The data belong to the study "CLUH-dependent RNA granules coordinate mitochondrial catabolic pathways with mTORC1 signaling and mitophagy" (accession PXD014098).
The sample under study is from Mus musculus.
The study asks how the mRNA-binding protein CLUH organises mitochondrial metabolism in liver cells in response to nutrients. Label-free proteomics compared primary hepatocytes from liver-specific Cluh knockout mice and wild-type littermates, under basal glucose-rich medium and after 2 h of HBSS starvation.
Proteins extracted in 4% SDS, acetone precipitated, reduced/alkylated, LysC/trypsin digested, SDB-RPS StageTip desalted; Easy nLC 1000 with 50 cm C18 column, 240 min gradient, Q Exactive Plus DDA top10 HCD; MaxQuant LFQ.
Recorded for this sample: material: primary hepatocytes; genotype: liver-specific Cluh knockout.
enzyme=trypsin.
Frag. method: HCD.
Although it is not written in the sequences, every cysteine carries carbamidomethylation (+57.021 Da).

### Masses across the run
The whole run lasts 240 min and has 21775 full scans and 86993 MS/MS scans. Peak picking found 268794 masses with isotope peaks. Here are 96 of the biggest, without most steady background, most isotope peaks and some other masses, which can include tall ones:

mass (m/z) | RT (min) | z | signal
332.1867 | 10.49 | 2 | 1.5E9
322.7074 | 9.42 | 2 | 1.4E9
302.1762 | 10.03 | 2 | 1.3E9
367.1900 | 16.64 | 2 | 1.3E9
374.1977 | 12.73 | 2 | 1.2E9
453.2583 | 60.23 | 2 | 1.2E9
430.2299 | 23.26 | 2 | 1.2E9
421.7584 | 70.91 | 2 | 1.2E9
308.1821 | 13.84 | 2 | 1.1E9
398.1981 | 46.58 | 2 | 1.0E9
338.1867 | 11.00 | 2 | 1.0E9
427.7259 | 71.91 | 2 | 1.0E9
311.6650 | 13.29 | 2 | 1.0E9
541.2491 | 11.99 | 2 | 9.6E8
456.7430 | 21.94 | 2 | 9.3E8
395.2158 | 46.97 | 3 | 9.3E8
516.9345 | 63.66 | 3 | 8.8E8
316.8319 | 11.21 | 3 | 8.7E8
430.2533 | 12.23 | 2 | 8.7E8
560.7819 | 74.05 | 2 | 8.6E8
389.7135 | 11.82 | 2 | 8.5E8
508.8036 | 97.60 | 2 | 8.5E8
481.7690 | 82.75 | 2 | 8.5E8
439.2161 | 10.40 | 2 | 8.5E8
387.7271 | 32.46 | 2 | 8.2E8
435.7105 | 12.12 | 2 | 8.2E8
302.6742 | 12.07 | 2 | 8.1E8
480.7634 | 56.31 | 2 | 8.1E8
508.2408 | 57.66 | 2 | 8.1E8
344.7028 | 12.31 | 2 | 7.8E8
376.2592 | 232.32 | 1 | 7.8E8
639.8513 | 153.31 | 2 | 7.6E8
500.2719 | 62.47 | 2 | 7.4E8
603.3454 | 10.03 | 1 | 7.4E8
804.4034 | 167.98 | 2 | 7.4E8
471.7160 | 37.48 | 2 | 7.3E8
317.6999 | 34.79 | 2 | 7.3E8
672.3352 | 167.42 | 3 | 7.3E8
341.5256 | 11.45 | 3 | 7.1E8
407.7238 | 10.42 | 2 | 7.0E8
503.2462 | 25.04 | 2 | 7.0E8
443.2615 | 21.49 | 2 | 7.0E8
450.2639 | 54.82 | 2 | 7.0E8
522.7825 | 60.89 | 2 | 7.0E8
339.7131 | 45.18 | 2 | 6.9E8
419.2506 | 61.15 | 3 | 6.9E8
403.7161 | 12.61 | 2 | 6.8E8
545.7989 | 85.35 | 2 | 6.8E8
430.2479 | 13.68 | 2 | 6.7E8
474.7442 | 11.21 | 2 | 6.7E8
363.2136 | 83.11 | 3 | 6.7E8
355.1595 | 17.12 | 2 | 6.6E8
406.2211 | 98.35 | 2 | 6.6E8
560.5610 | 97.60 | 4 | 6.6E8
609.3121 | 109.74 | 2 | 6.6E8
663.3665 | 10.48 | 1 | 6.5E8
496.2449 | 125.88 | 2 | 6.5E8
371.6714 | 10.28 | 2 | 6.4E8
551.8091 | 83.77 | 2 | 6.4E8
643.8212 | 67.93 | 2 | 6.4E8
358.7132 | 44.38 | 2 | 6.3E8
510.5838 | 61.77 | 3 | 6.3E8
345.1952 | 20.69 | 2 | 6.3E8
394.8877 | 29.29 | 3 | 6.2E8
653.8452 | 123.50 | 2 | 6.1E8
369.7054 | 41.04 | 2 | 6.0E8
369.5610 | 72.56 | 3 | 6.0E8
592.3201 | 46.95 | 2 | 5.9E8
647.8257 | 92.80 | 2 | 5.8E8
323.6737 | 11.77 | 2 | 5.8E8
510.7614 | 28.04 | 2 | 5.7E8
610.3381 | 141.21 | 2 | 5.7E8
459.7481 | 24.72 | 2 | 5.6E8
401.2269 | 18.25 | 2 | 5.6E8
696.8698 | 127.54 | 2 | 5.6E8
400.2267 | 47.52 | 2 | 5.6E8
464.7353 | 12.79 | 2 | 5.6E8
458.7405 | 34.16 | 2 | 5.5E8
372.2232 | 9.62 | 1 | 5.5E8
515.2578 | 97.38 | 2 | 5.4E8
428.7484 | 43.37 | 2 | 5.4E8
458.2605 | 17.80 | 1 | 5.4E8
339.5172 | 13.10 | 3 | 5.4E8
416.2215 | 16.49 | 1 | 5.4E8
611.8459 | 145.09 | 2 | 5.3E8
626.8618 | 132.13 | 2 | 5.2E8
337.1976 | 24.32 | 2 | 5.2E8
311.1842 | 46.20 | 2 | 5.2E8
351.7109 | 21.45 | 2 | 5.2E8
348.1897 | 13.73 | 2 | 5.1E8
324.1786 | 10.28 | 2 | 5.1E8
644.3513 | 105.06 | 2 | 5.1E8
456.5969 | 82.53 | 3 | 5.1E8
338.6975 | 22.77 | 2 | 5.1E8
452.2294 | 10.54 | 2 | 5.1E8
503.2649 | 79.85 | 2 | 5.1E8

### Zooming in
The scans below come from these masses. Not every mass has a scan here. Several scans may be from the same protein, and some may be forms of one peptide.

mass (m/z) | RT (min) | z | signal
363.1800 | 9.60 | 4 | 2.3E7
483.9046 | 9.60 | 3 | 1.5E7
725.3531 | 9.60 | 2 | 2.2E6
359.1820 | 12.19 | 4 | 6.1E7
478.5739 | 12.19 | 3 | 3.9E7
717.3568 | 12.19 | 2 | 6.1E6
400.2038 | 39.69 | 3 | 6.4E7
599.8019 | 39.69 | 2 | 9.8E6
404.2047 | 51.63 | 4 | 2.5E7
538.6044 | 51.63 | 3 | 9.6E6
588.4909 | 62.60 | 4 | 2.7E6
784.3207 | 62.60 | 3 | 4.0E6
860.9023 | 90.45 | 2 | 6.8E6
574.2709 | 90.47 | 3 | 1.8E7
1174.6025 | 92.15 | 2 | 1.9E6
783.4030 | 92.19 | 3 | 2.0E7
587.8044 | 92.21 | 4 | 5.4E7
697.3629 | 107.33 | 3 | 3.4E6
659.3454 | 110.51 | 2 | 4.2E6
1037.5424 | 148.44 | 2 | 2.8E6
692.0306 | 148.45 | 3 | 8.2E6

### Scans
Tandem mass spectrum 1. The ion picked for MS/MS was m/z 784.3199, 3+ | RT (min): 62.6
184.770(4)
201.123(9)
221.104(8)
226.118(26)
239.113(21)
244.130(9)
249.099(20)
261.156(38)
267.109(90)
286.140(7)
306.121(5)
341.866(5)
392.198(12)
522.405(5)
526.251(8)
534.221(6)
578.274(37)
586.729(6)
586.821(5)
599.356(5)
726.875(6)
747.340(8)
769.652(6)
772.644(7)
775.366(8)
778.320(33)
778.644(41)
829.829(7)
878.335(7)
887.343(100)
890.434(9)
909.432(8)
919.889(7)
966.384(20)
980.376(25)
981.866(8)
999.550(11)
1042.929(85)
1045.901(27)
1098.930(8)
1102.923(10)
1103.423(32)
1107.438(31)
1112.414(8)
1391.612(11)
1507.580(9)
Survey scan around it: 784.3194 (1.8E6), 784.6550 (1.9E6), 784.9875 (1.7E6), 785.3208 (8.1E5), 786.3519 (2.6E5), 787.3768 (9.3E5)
Call: HESCGQCTPCREGVDWMNK (fairly confident)
From: NADH dehydrogenase [ubiquinone] flavoprotein 1, mitochondrial (Ndufv1, Q91YT0)
Identified fragments: a_2 at 239.113 | y_2-NH3 at 244.130 | b_2-H2O at 249.099 | y_2 at 261.156 | b_2 at 267.109 | internal EGV at 286.140 | y_3 at 392.198 | y_4 at 578.274 | p-H2O+++ at 778.320 | p-NH3+++ at 778.644 | b_14++ at 829.829 | b_15-H2O++ at 878.335 | b_15++ at 887.343 | b_16++ at 980.376 | y_17++ at 1042.929 | b_17++ at 1045.901 | y_18-NH3++ at 1098.930 | b_18++ at 1102.923 | y_18++ at 1107.438 | y_11 at 1391.612

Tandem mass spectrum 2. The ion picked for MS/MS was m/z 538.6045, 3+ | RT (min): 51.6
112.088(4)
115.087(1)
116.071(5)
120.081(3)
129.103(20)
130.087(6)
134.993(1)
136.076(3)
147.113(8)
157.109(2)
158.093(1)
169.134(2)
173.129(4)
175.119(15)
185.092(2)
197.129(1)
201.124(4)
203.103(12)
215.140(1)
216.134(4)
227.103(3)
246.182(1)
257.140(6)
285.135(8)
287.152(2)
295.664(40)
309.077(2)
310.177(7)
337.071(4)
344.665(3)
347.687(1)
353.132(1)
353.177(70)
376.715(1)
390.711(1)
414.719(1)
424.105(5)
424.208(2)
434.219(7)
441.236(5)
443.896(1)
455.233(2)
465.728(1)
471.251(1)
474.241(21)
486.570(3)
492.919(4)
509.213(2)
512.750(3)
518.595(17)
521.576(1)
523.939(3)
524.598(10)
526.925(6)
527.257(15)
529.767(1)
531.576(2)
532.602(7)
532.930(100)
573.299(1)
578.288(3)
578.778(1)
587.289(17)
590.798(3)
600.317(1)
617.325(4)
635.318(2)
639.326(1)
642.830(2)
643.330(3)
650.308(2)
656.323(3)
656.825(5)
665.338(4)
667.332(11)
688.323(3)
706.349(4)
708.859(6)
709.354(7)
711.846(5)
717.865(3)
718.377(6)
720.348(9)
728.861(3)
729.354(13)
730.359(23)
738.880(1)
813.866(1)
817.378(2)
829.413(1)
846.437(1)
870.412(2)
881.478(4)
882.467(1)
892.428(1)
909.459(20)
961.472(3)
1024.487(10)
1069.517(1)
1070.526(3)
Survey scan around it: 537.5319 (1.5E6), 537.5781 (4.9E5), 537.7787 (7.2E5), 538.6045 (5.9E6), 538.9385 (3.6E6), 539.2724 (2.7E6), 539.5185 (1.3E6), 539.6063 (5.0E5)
Call: HFRPELEDRMQR (confident)
From: NADH dehydrogenase [ubiquinone] flavoprotein 1, mitochondrial (Ndufv1, Q91YT0)
Identified fragments: imm(R-NH3) at 112.088 | imm(F) at 120.081 | y_1-H2O at 157.109 | y_1-NH3 at 158.093 | y_1 at 175.119 | internal PE at 227.103 | a_2 at 257.140 | b_2 at 285.135 | y_4-NH3++ at 287.152 | y_4++ at 295.664 | y_5-NH3++ at 344.665 | y_5++ at 353.177 | b_6++ at 390.711 | b_3-NH3 at 424.208 | y_3 at 434.219 | b_3 at 441.236 | y_10+++ at 443.896 | b_7++ at 455.233 | y_7-NH3++ at 465.728 | y_7++ at 474.241 | y_11+++ at 492.919 | b_8++ at 512.750 | p-H2O+++ at 532.602 | p-NH3+++ at 532.930 | y_4-NH3 at 573.299 | y_9-H2O++ at 578.288 | y_9-NH3++ at 578.778 | y_9++ at 587.289 | b_9++ at 590.798 | b_5-NH3 at 650.308 | b_10++ at 656.323 | y_10-NH3++ at 656.825 | y_10++ at 665.338 | b_5 at 667.332 | y_5-NH3 at 688.323 | b_11++ at 720.348 | y_11-NH3++ at 730.359 | y_11++ at 738.880 | b_7-NH3 at 892.428 | b_7 at 909.459 | b_8 at 1024.487

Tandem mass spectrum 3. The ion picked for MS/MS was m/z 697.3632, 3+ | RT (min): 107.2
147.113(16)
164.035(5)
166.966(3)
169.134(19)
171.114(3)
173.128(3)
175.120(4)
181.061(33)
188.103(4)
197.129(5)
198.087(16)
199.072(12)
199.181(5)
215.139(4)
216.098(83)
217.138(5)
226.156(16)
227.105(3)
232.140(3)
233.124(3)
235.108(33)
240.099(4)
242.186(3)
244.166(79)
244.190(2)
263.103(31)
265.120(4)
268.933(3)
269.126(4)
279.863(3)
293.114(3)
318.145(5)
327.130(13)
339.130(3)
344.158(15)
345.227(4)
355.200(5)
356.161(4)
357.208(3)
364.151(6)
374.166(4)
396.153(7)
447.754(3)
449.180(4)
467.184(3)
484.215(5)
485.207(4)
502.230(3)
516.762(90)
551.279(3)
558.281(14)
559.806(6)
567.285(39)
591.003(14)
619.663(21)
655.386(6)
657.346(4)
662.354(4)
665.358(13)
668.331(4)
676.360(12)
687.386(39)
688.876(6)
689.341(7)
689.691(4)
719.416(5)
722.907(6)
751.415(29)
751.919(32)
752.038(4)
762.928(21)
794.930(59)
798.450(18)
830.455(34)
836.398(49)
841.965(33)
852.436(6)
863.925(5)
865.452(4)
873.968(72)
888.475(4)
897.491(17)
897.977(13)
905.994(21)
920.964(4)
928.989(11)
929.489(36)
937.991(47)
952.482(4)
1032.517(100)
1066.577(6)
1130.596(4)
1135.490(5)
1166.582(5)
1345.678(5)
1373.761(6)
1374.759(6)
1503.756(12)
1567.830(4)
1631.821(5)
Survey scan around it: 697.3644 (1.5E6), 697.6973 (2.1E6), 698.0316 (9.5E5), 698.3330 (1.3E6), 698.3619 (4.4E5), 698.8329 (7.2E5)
Call: SQQSASGAPVLLRQM(ox)FEPK (fairly confident)
From: Persulfide dioxygenase ETHE1, mitochondrial (Ethe1, Q9DCM0)
Identified fragments: y_1 at 147.113 | internal PV-CO at 169.134 | a_2 at 188.103 | internal PV at 197.129 | b_2-H2O at 198.087 | b_2-NH3 at 199.072 | b_2 at 216.098 | y_2-H2O at 226.156 | internal EP at 227.105 | y_2 at 244.166 | b_3-NH3 at 327.130 | b_3 at 344.158 | y_3-H2O at 355.200 | internal QSAS at 374.166 | b_5-H2O at 484.215 | b_5-NH3 at 485.207 | b_5 at 502.230 | y_11-CH4SO++ at 655.386 | y_11++ at 687.386 | y_13-CH4SO++ at 719.416 | y_12++ at 722.907 | y_13++ at 751.415 | y_13++ iso1 at 751.919 | y_14-CH4SO++ at 762.928 | y_14++ at 794.930 | y_15-CH4SO++ at 798.450 | y_15++ at 830.455 | y_16-CH4SO++ at 841.965 | y_16-NH3++ at 865.452 | y_16++ at 873.968 | y_17-CH4SO++ at 905.994 | y_17-H2O++ at 928.989 | y_17-NH3++ at 929.489 | y_17++ at 937.991 | y_11 at 1373.761 | y_11 iso1 at 1374.759

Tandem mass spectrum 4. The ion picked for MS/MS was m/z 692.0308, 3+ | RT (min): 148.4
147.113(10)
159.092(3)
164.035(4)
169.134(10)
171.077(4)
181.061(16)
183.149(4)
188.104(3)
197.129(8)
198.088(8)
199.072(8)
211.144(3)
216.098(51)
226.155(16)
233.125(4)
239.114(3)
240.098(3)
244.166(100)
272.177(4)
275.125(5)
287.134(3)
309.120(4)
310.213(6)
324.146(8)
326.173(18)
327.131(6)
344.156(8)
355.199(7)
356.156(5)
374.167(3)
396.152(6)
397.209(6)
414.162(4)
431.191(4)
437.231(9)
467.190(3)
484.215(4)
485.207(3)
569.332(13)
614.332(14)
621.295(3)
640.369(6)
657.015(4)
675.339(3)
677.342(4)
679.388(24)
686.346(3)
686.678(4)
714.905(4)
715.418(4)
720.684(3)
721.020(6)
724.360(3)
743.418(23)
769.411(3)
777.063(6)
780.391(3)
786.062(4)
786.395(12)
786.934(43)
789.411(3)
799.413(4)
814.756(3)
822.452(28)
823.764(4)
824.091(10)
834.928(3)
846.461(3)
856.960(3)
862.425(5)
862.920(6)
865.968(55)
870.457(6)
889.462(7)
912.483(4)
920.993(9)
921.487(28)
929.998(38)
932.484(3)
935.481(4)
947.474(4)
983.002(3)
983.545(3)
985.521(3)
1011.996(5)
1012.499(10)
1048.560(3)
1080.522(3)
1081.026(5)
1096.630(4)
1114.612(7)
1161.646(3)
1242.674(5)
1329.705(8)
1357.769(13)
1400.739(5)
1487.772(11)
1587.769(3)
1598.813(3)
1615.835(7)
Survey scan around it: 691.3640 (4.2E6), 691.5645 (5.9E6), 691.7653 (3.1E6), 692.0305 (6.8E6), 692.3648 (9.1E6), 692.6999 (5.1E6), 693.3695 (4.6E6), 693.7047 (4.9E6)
Relative to scan 3, the neutral mass is about 16.00 Da lighter. Shared peaks include that scan's b_2, b_3, y_1 and y_2. Shifted by that mass, divided by the ion's charge: scan 3's y_11 to 1357.769, y_11++ to 679.388, y_12++ to 714.905, y_13++ to 743.418, y_14++ to 786.934.
Call: SQQSASGAPVLLRQMFEPK (confident)
From: Persulfide dioxygenase ETHE1, mitochondrial (Ethe1, Q9DCM0)
Identified fragments: y_1 at 147.113 | internal PV-CO at 169.134 | a_2 at 188.104 | internal PV at 197.129 | b_2-H2O at 198.088 | b_2-NH3 at 199.072 | b_2 at 216.098 | y_2-H2O at 226.155 | y_2 at 244.166 | internal QSA at 287.134 | internal PVL at 310.213 | b_3-NH3 at 327.131 | b_3 at 344.156 | y_3-H2O at 355.199 | internal QSAS at 374.167 | b_4-NH3 at 414.162 | b_4 at 431.191 | b_5-H2O at 484.215 | y_11++ at 679.388 | y_12++ at 714.905 | y_13++ at 743.418 | y_14++ at 786.934 | y_15++ at 822.452 | y_16-H2O++ at 856.960 | y_16++ at 865.968 | y_17-H2O++ at 920.993 | y_17-NH3++ at 921.487 | y_17++ at 929.998 | y_7 at 935.481 | y_18-NH3++ at 985.521 | y_8 at 1048.560 | y_9 at 1161.646 | y_11 at 1357.769

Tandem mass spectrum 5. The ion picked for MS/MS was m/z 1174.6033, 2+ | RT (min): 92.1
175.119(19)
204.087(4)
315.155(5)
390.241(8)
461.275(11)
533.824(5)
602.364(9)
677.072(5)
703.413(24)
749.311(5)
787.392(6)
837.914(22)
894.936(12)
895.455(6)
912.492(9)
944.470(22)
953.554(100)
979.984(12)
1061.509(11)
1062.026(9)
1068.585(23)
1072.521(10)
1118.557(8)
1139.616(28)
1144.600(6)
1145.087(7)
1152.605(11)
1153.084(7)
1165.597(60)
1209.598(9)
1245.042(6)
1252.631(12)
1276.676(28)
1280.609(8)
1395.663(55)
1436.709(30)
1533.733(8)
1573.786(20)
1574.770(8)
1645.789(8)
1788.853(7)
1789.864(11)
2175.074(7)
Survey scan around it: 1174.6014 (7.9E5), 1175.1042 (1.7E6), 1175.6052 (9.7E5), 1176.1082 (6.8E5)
Call: LLYAVNTHCHADHITGTGVLR (confident)
From: Persulfide dioxygenase ETHE1, mitochondrial (Ethe1, Q9DCM0)
Identified fragments: y_1 at 175.119 | b_3 at 390.241 | b_4 at 461.275 | y_6 at 602.364 | y_7 at 703.413 | y_14++ at 787.392 | y_15++ at 837.914 | y_16++ at 894.936 | b_8-NH3 at 895.455 | b_8 at 912.492 | y_17++ at 944.470 | y_9 at 953.554 | y_18++ at 979.984 | y_19++ at 1061.509 | y_10 at 1068.585 | b_9 at 1072.521 | y_11 at 1139.616 | p-H2O++ at 1165.597 | b_10 at 1209.598 | a_11 at 1252.631 | y_12 at 1276.676 | b_11 at 1280.609 | b_12 at 1395.663 | y_13 at 1436.709 | y_14 at 1573.786 | b_14 at 1645.789 | y_16 at 1788.853 | y_16 iso1 at 1789.864

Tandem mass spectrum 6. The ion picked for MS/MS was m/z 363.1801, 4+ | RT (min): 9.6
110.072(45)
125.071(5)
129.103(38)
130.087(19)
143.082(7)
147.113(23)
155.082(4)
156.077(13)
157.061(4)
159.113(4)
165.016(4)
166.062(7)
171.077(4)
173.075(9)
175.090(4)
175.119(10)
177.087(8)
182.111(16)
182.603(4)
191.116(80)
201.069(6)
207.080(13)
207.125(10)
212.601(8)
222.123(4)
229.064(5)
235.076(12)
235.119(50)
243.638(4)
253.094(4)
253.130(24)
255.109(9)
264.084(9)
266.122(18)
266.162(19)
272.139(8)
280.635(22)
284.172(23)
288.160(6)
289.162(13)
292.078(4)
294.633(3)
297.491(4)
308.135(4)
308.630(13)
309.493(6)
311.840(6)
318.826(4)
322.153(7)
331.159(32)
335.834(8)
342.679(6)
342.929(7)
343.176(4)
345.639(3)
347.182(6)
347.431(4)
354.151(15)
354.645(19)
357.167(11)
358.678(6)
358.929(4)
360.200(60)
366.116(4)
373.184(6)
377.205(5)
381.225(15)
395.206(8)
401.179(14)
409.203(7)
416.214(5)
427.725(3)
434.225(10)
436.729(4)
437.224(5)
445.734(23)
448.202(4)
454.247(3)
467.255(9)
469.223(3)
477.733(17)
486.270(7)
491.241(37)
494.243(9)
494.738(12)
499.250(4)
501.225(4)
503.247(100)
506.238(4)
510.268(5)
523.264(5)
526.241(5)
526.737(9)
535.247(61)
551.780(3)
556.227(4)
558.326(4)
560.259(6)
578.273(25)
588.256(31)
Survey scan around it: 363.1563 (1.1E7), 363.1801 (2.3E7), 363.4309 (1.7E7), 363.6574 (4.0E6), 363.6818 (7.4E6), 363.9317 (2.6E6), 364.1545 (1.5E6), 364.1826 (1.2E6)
Call: DREIM(ox)RHDPHK (confident)
From: NADH dehydrogenase [ubiquinone] flavoprotein 1, mitochondrial (Ndufv1, Q91YT0)
Identified fragments: imm(H) at 110.072 | y_1-H2O at 129.103 | y_1-NH3 at 130.087 | y_1 at 147.113 | y_3-NH3++ at 182.603 | y_3++ at 191.116 | b_2-NH3 at 255.109 | y_2-H2O at 266.162 | b_2 at 272.139 | y_2 at 284.172 | b_7+++ at 318.826 | p-CH4SO++++ at 347.182 | p-CH4SO++++ iso1 at 347.431 | b_8+++ at 357.167 | p-H2O++++ at 358.678 | p-NH3++++ at 358.929 | a_3 at 373.184 | y_3 at 381.225 | y_6++ at 395.206 | b_3 at 401.179 | b_6++ at 409.203 | b_7-NH3++ at 469.223 | b_7++ at 477.733 | b_8-H2O++ at 526.241 | b_8-NH3++ at 526.737 | b_8++ at 535.247 | internal M(ox)RHD at 556.227

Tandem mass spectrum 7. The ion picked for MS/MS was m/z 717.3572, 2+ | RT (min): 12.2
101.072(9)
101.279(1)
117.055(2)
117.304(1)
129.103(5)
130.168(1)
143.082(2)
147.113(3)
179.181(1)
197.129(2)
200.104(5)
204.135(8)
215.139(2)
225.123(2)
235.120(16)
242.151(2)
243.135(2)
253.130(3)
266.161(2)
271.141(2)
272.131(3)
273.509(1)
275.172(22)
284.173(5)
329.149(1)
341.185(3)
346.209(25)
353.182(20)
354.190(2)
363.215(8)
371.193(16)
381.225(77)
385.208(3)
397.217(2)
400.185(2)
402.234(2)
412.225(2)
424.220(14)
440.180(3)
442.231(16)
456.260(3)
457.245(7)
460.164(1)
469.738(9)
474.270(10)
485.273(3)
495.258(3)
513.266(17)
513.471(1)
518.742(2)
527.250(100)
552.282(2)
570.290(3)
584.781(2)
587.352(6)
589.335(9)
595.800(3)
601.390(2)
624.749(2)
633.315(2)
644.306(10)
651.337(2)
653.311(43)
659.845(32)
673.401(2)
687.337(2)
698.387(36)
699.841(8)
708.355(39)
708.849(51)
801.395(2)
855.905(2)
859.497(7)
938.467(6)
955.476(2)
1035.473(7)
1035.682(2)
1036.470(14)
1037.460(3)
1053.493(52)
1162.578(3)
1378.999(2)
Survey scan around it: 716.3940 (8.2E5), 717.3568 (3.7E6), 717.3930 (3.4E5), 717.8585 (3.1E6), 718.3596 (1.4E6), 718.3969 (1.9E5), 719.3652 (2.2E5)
Against scan 6, the neutral mass is about 15.99 Da lighter. Shared peaks include scan 6's y_1, y_2 and y_3. Moved by the same mass, divided by the ion's charge: scan 6's b_7++ to 469.738, b_8++ to 527.250.
Call: DREIMRHDPHK (confident)
From: NADH dehydrogenase [ubiquinone] flavoprotein 1, mitochondrial (Ndufv1, Q91YT0)
Identified fragments: y_1-H2O at 129.103 | y_1 at 147.113 | internal EI-CO at 215.139 | internal EI-H2O at 225.123 | internal PH at 235.120 | internal EI at 243.135 | y_2-H2O at 266.161 | b_2 at 272.131 | y_2 at 284.173 | y_3-H2O at 363.215 | y_3 at 381.225 | b_7++ at 469.738 | b_8-NH3++ at 518.742 | b_8++ at 527.250 | y_5 at 633.315 | b_10++ at 644.306 | y_10-NH3++ at 651.337 | y_10++ at 659.845 | p-H2O++ at 708.355 | p-NH3++ at 708.849 | b_6 at 801.395 | b_7 at 938.467 | b_8-H2O at 1035.473 | b_8-NH3 at 1036.470 | b_8 at 1053.493 | y_9 at 1162.578

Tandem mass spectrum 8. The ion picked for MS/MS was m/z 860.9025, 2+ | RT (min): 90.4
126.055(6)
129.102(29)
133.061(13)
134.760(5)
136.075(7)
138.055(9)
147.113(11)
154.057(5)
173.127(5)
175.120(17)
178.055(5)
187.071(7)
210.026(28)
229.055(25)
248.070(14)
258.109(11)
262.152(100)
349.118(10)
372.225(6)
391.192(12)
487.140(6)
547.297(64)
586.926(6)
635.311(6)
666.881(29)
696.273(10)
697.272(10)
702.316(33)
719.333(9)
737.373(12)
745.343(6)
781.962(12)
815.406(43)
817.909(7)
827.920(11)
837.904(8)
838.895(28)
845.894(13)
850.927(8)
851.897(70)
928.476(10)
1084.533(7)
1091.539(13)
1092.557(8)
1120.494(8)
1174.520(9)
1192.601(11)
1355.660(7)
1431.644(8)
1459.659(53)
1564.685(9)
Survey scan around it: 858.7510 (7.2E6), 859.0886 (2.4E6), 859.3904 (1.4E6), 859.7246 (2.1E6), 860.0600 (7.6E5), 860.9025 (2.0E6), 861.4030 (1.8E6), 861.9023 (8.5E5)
Call: SCTYTYLLGDRESR (confident)
From: Persulfide dioxygenase ETHE1, mitochondrial (Ethe1, Q9DCM0)
Identified fragments: imm(Y) at 136.075 | y_1 at 175.120 | b_2 at 248.070 | y_2 at 262.152 | b_3 at 349.118 | y_3 at 391.192 | y_4 at 547.297 | y_6-NH3 at 702.316 | y_12++ at 737.373 | y_7-NH3 at 815.406 | p-H2O++ at 851.897 | y_8-NH3 at 928.476 | y_9-NH3 at 1091.539 | b_10 at 1174.520 | y_10-NH3 at 1192.601 | y_11-NH3 at 1355.660 | b_12 at 1459.659

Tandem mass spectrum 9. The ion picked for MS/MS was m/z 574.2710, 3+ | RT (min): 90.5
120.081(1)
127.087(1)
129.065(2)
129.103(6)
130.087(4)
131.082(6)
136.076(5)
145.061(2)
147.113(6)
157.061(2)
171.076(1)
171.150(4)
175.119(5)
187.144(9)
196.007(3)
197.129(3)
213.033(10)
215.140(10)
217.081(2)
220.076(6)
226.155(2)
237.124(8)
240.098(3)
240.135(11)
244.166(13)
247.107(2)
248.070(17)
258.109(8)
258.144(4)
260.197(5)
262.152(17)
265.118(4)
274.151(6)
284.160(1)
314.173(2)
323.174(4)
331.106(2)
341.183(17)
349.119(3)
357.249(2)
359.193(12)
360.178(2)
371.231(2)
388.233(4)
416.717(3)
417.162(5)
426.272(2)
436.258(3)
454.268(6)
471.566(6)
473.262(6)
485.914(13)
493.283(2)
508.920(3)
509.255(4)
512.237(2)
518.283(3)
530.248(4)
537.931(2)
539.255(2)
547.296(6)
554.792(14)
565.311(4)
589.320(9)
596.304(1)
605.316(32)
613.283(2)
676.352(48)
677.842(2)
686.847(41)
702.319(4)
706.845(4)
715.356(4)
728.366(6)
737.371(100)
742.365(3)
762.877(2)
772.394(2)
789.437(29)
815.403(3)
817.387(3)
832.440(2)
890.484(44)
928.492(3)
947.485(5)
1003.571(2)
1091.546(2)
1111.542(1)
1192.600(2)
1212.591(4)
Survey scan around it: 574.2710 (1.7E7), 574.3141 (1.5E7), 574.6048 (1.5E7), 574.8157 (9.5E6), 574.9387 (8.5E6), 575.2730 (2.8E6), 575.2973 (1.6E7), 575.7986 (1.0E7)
The same neutral mass as scan 8, at another charge and at about the same time. Recurring here: that scan's b_2, b_3, y_1, y_2, y_4 and y_12++.
Call: SCTYTYLLGDRESR (confident)
From: Persulfide dioxygenase ETHE1, mitochondrial (Ethe1, Q9DCM0)
Identified fragments: imm(Y) at 136.076 | y_1 at 175.119 | internal ES at 217.081 | a_2 at 220.076 | internal TY-CO at 237.124 | internal TY-H2O at 247.107 | b_2 at 248.070 | y_2 at 262.152 | internal TY at 265.118 | y_4++ at 274.151 | b_3-H2O at 331.106 | b_3 at 349.119 | y_6++ at 360.178 | y_7++ at 416.717 | y_8++ at 473.262 | y_4 at 547.296 | y_9++ at 554.792 | y_10-H2O++ at 596.304 | y_10++ at 605.316 | y_11-H2O++ at 677.842 | y_11++ at 686.847 | y_6-NH3 at 702.319 | y_12-H2O++ at 728.366 | y_12++ at 737.371 | y_7-NH3 at 815.403 | y_13++ at 817.387 | y_8-NH3 at 928.492 | y_9-NH3 at 1091.546 | y_10-NH3 at 1192.600

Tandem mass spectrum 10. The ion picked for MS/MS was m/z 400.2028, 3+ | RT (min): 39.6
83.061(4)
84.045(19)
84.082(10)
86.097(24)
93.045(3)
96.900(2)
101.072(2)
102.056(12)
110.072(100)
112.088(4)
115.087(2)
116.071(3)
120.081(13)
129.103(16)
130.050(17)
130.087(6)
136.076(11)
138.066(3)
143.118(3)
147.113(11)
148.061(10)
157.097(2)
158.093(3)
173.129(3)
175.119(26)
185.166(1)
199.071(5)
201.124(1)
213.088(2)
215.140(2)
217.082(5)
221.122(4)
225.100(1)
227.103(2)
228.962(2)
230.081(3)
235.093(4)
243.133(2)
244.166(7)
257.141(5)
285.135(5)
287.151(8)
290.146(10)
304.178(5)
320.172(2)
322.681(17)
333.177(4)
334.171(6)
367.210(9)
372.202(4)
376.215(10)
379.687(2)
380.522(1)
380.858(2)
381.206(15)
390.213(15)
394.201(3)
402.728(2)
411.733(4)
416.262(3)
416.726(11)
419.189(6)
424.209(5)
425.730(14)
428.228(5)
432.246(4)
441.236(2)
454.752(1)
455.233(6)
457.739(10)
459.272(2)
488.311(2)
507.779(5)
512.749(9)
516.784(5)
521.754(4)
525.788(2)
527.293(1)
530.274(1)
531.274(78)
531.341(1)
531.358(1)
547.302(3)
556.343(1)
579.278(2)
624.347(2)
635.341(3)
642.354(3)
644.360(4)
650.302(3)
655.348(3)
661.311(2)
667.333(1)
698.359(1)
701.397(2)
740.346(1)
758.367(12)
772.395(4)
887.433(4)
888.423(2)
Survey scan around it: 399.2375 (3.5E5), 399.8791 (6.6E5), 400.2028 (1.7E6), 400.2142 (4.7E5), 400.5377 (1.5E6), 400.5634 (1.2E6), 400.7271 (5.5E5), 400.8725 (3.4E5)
Against scan 2, the neutral mass is about 415.21 Da lighter. Shared peaks include that scan's b_2, b_3, b_5, b_7++, b_8++ and y_1. Moved by the same mass, divided by the ion's charge: that scan's y_9++ to 379.687 (y_6++ here), y_10++ to 457.739 (y_7++ here), y_11++ to 531.274 (y_8++ here).
Call: HFRPELEDR (confident)
From: NADH dehydrogenase [ubiquinone] flavoprotein 1, mitochondrial (Ndufv1, Q91YT0)
Identified fragments: imm(E-H2O) at 84.045 | imm(L/I) at 86.097 | imm(E) at 102.056 | imm(H) at 110.072 | imm(R-NH3) at 112.088 | imm(F) at 120.081 | y_1-NH3 at 158.093 | y_1 at 175.119 | internal EL-CO at 215.140 | b_3++ at 221.122 | internal PE at 227.103 | internal EL at 243.133 | a_2 at 257.141 | b_2 at 285.135 | y_2 at 290.146 | internal FR at 304.178 | b_5++ at 334.171 | y_6++ at 379.687 | p-H2O+++ at 394.201 | y_3 at 419.189 | b_3-NH3 at 424.209 | b_3 at 441.236 | b_7++ at 455.233 | y_7++ at 457.739 | b_8++ at 512.749 | internal FRPE at 530.274 | y_8++ at 531.274 | b_5-NH3 at 650.302 | y_5 at 661.311 | b_5 at 667.333 | y_6 at 758.367

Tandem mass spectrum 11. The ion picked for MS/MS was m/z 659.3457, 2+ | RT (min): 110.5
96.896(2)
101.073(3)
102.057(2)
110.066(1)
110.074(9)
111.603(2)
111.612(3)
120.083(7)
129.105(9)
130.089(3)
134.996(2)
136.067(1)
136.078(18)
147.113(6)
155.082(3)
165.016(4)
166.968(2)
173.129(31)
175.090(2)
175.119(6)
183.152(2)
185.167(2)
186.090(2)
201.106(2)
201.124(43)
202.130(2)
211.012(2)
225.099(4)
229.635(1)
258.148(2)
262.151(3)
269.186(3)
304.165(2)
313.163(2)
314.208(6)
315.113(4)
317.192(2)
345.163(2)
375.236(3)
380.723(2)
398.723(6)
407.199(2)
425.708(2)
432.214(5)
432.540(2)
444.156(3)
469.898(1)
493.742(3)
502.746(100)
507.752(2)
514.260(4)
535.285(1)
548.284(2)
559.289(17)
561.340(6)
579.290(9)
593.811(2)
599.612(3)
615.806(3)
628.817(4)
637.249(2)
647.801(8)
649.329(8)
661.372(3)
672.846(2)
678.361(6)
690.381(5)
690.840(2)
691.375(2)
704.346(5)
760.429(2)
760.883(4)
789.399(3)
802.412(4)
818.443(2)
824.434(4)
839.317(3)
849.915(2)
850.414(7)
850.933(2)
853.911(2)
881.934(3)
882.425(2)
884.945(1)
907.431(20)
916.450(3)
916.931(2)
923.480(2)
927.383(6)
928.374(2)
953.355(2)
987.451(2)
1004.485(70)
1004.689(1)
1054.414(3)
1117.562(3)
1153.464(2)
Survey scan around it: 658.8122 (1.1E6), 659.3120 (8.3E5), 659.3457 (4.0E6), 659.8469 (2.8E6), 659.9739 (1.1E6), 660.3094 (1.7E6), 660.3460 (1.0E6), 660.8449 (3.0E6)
Call: SLLPGCQ(deam)SVISR (confident)
From: Persulfide dioxygenase ETHE1, mitochondrial (Ethe1, Q9DCM0)
Identified fragments: internal PG at 155.082 | a_2 at 173.129 | y_1 at 175.119 | b_2 at 201.124 | b_2 iso1 at 202.130 | y_2 at 262.151 | b_3 at 314.208 | internal PGC at 315.113 | y_3 at 375.236 | y_7++ at 425.708 | internal PGCQ(deam) at 444.156 | y_9-H2O++ at 493.742 | y_9++ at 502.746 | y_10++ at 559.289 | y_5 at 561.340 | y_6 at 690.381 | y_7 at 850.414 | y_8 at 907.431 | y_9-NH3 at 987.451 | y_9 at 1004.485 | y_10 at 1117.562

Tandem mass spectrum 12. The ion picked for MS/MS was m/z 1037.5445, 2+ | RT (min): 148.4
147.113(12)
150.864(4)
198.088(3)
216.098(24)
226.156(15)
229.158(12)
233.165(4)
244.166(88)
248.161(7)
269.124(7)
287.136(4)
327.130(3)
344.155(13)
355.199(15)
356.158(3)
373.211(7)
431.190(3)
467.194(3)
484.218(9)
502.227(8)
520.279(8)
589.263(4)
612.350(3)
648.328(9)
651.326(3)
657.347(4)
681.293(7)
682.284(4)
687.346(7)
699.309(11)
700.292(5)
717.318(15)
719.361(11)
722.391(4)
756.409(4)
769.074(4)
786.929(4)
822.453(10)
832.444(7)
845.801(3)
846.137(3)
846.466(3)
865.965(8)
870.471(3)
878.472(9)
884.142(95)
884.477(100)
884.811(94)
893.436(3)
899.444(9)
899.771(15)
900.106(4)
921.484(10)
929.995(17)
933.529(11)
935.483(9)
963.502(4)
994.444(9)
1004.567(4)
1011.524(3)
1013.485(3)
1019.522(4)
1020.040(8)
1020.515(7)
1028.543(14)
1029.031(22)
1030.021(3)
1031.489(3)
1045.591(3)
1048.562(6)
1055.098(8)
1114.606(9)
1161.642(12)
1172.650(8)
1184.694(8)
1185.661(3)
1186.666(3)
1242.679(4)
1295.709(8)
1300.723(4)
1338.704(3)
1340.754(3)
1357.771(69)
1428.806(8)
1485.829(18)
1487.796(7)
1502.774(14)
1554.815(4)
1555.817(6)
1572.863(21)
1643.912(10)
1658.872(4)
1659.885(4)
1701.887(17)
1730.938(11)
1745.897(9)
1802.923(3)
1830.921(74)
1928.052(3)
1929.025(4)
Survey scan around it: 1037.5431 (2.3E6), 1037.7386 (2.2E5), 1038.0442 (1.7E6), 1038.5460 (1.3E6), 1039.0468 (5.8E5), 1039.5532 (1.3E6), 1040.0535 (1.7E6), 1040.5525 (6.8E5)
Same neutral mass as scan 4, at another charge and at about the same time. Shared peaks include scan 4's y_7, y_8, y_9, y_11, y_14++, y_15++, y_16++ and y_17++.
Call: SQQSASGAPVLLRQMFEPK (confident)
From: Persulfide dioxygenase ETHE1, mitochondrial (Ethe1, Q9DCM0)
Identified fragments: y_1 at 147.113 | b_2-H2O at 198.088 | b_2 at 216.098 | y_2-H2O at 226.156 | y_2 at 244.166 | internal QSA-H2O at 269.124 | internal QSA at 287.136 | b_3-NH3 at 327.130 | b_3 at 344.155 | y_3-H2O at 355.199 | y_3 at 373.211 | b_4 at 431.190 | b_5-H2O at 484.218 | b_5 at 502.227 | y_4 at 520.279 | b_6 at 589.263 | y_5 at 651.326 | b_8-H2O at 699.309 | b_8-NH3 at 700.292 | b_8 at 717.318 | y_14++ at 786.929 | y_15++ at 822.453 | y_16++ at 865.965 | y_17-NH3++ at 921.484 | y_17++ at 929.995 | y_7 at 935.483 | p-H2O++ at 1028.543 | p-NH3++ at 1029.031 | y_8 at 1048.562 | y_9 at 1161.642 | b_13 at 1295.709 | y_11-NH3 at 1340.754 | y_11 at 1357.771 | y_12 at 1428.806 | y_13 at 1485.829 | b_15 at 1554.815 | y_14-NH3 at 1555.817 | y_14 at 1572.863 | y_15 at 1643.912 | b_16 at 1701.887 | y_16 at 1730.938 | a_17 at 1802.923 | b_17 at 1830.921

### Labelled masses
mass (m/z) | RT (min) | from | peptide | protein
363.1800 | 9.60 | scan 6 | DREIM(ox)RHDPHK | Ndufv1
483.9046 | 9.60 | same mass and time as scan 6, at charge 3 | DREIM(ox)RHDPHK | Ndufv1
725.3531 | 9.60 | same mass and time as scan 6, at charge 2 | DREIM(ox)RHDPHK | Ndufv1
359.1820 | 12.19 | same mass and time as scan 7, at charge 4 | DREIMRHDPHK | Ndufv1
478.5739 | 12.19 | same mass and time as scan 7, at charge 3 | DREIMRHDPHK | Ndufv1
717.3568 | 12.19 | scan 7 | DREIMRHDPHK | Ndufv1
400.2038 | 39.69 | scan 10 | HFRPELEDR | Ndufv1
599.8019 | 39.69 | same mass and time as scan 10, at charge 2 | HFRPELEDR | Ndufv1
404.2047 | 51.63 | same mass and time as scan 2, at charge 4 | HFRPELEDRMQR | Ndufv1
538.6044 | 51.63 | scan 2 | HFRPELEDRMQR | Ndufv1
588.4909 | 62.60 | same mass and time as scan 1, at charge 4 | HESCGQCTPCREGVDWMNK | Ndufv1
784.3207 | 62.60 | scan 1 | HESCGQCTPCREGVDWMNK | Ndufv1
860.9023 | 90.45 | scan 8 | SCTYTYLLGDRESR | Ethe1
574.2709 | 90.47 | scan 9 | SCTYTYLLGDRESR | Ethe1
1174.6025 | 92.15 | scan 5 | LLYAVNTHCHADHITGTGVLR | Ethe1
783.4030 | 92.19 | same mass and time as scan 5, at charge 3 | LLYAVNTHCHADHITGTGVLR | Ethe1
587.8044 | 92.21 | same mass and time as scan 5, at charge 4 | LLYAVNTHCHADHITGTGVLR | Ethe1
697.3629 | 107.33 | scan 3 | SQQSASGAPVLLRQM(ox)FEPK | Ethe1
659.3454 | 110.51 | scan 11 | SLLPGCQ(deam)SVISR | Ethe1
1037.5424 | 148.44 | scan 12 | SQQSASGAPVLLRQMFEPK | Ethe1
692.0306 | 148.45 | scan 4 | SQQSASGAPVLLRQMFEPK | Ethe1

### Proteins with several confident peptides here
- Scans 1, 2, 6, 7 and 10: 4 peptides of NADH dehydrogenase [ubiquinone] flavoprotein 1, mitochondrial (Ndufv1, Q91YT0). These scans cover residues 127-137, 376-394 and 441-452 of its 464 residues.
- Scans 3, 4, 5, 8, 9, 11 and 12: 4 peptides of Persulfide dioxygenase ETHE1, mitochondrial (Ethe1, Q9DCM0). These scans cover residues 14-46 and 72-104 of its 254 residues.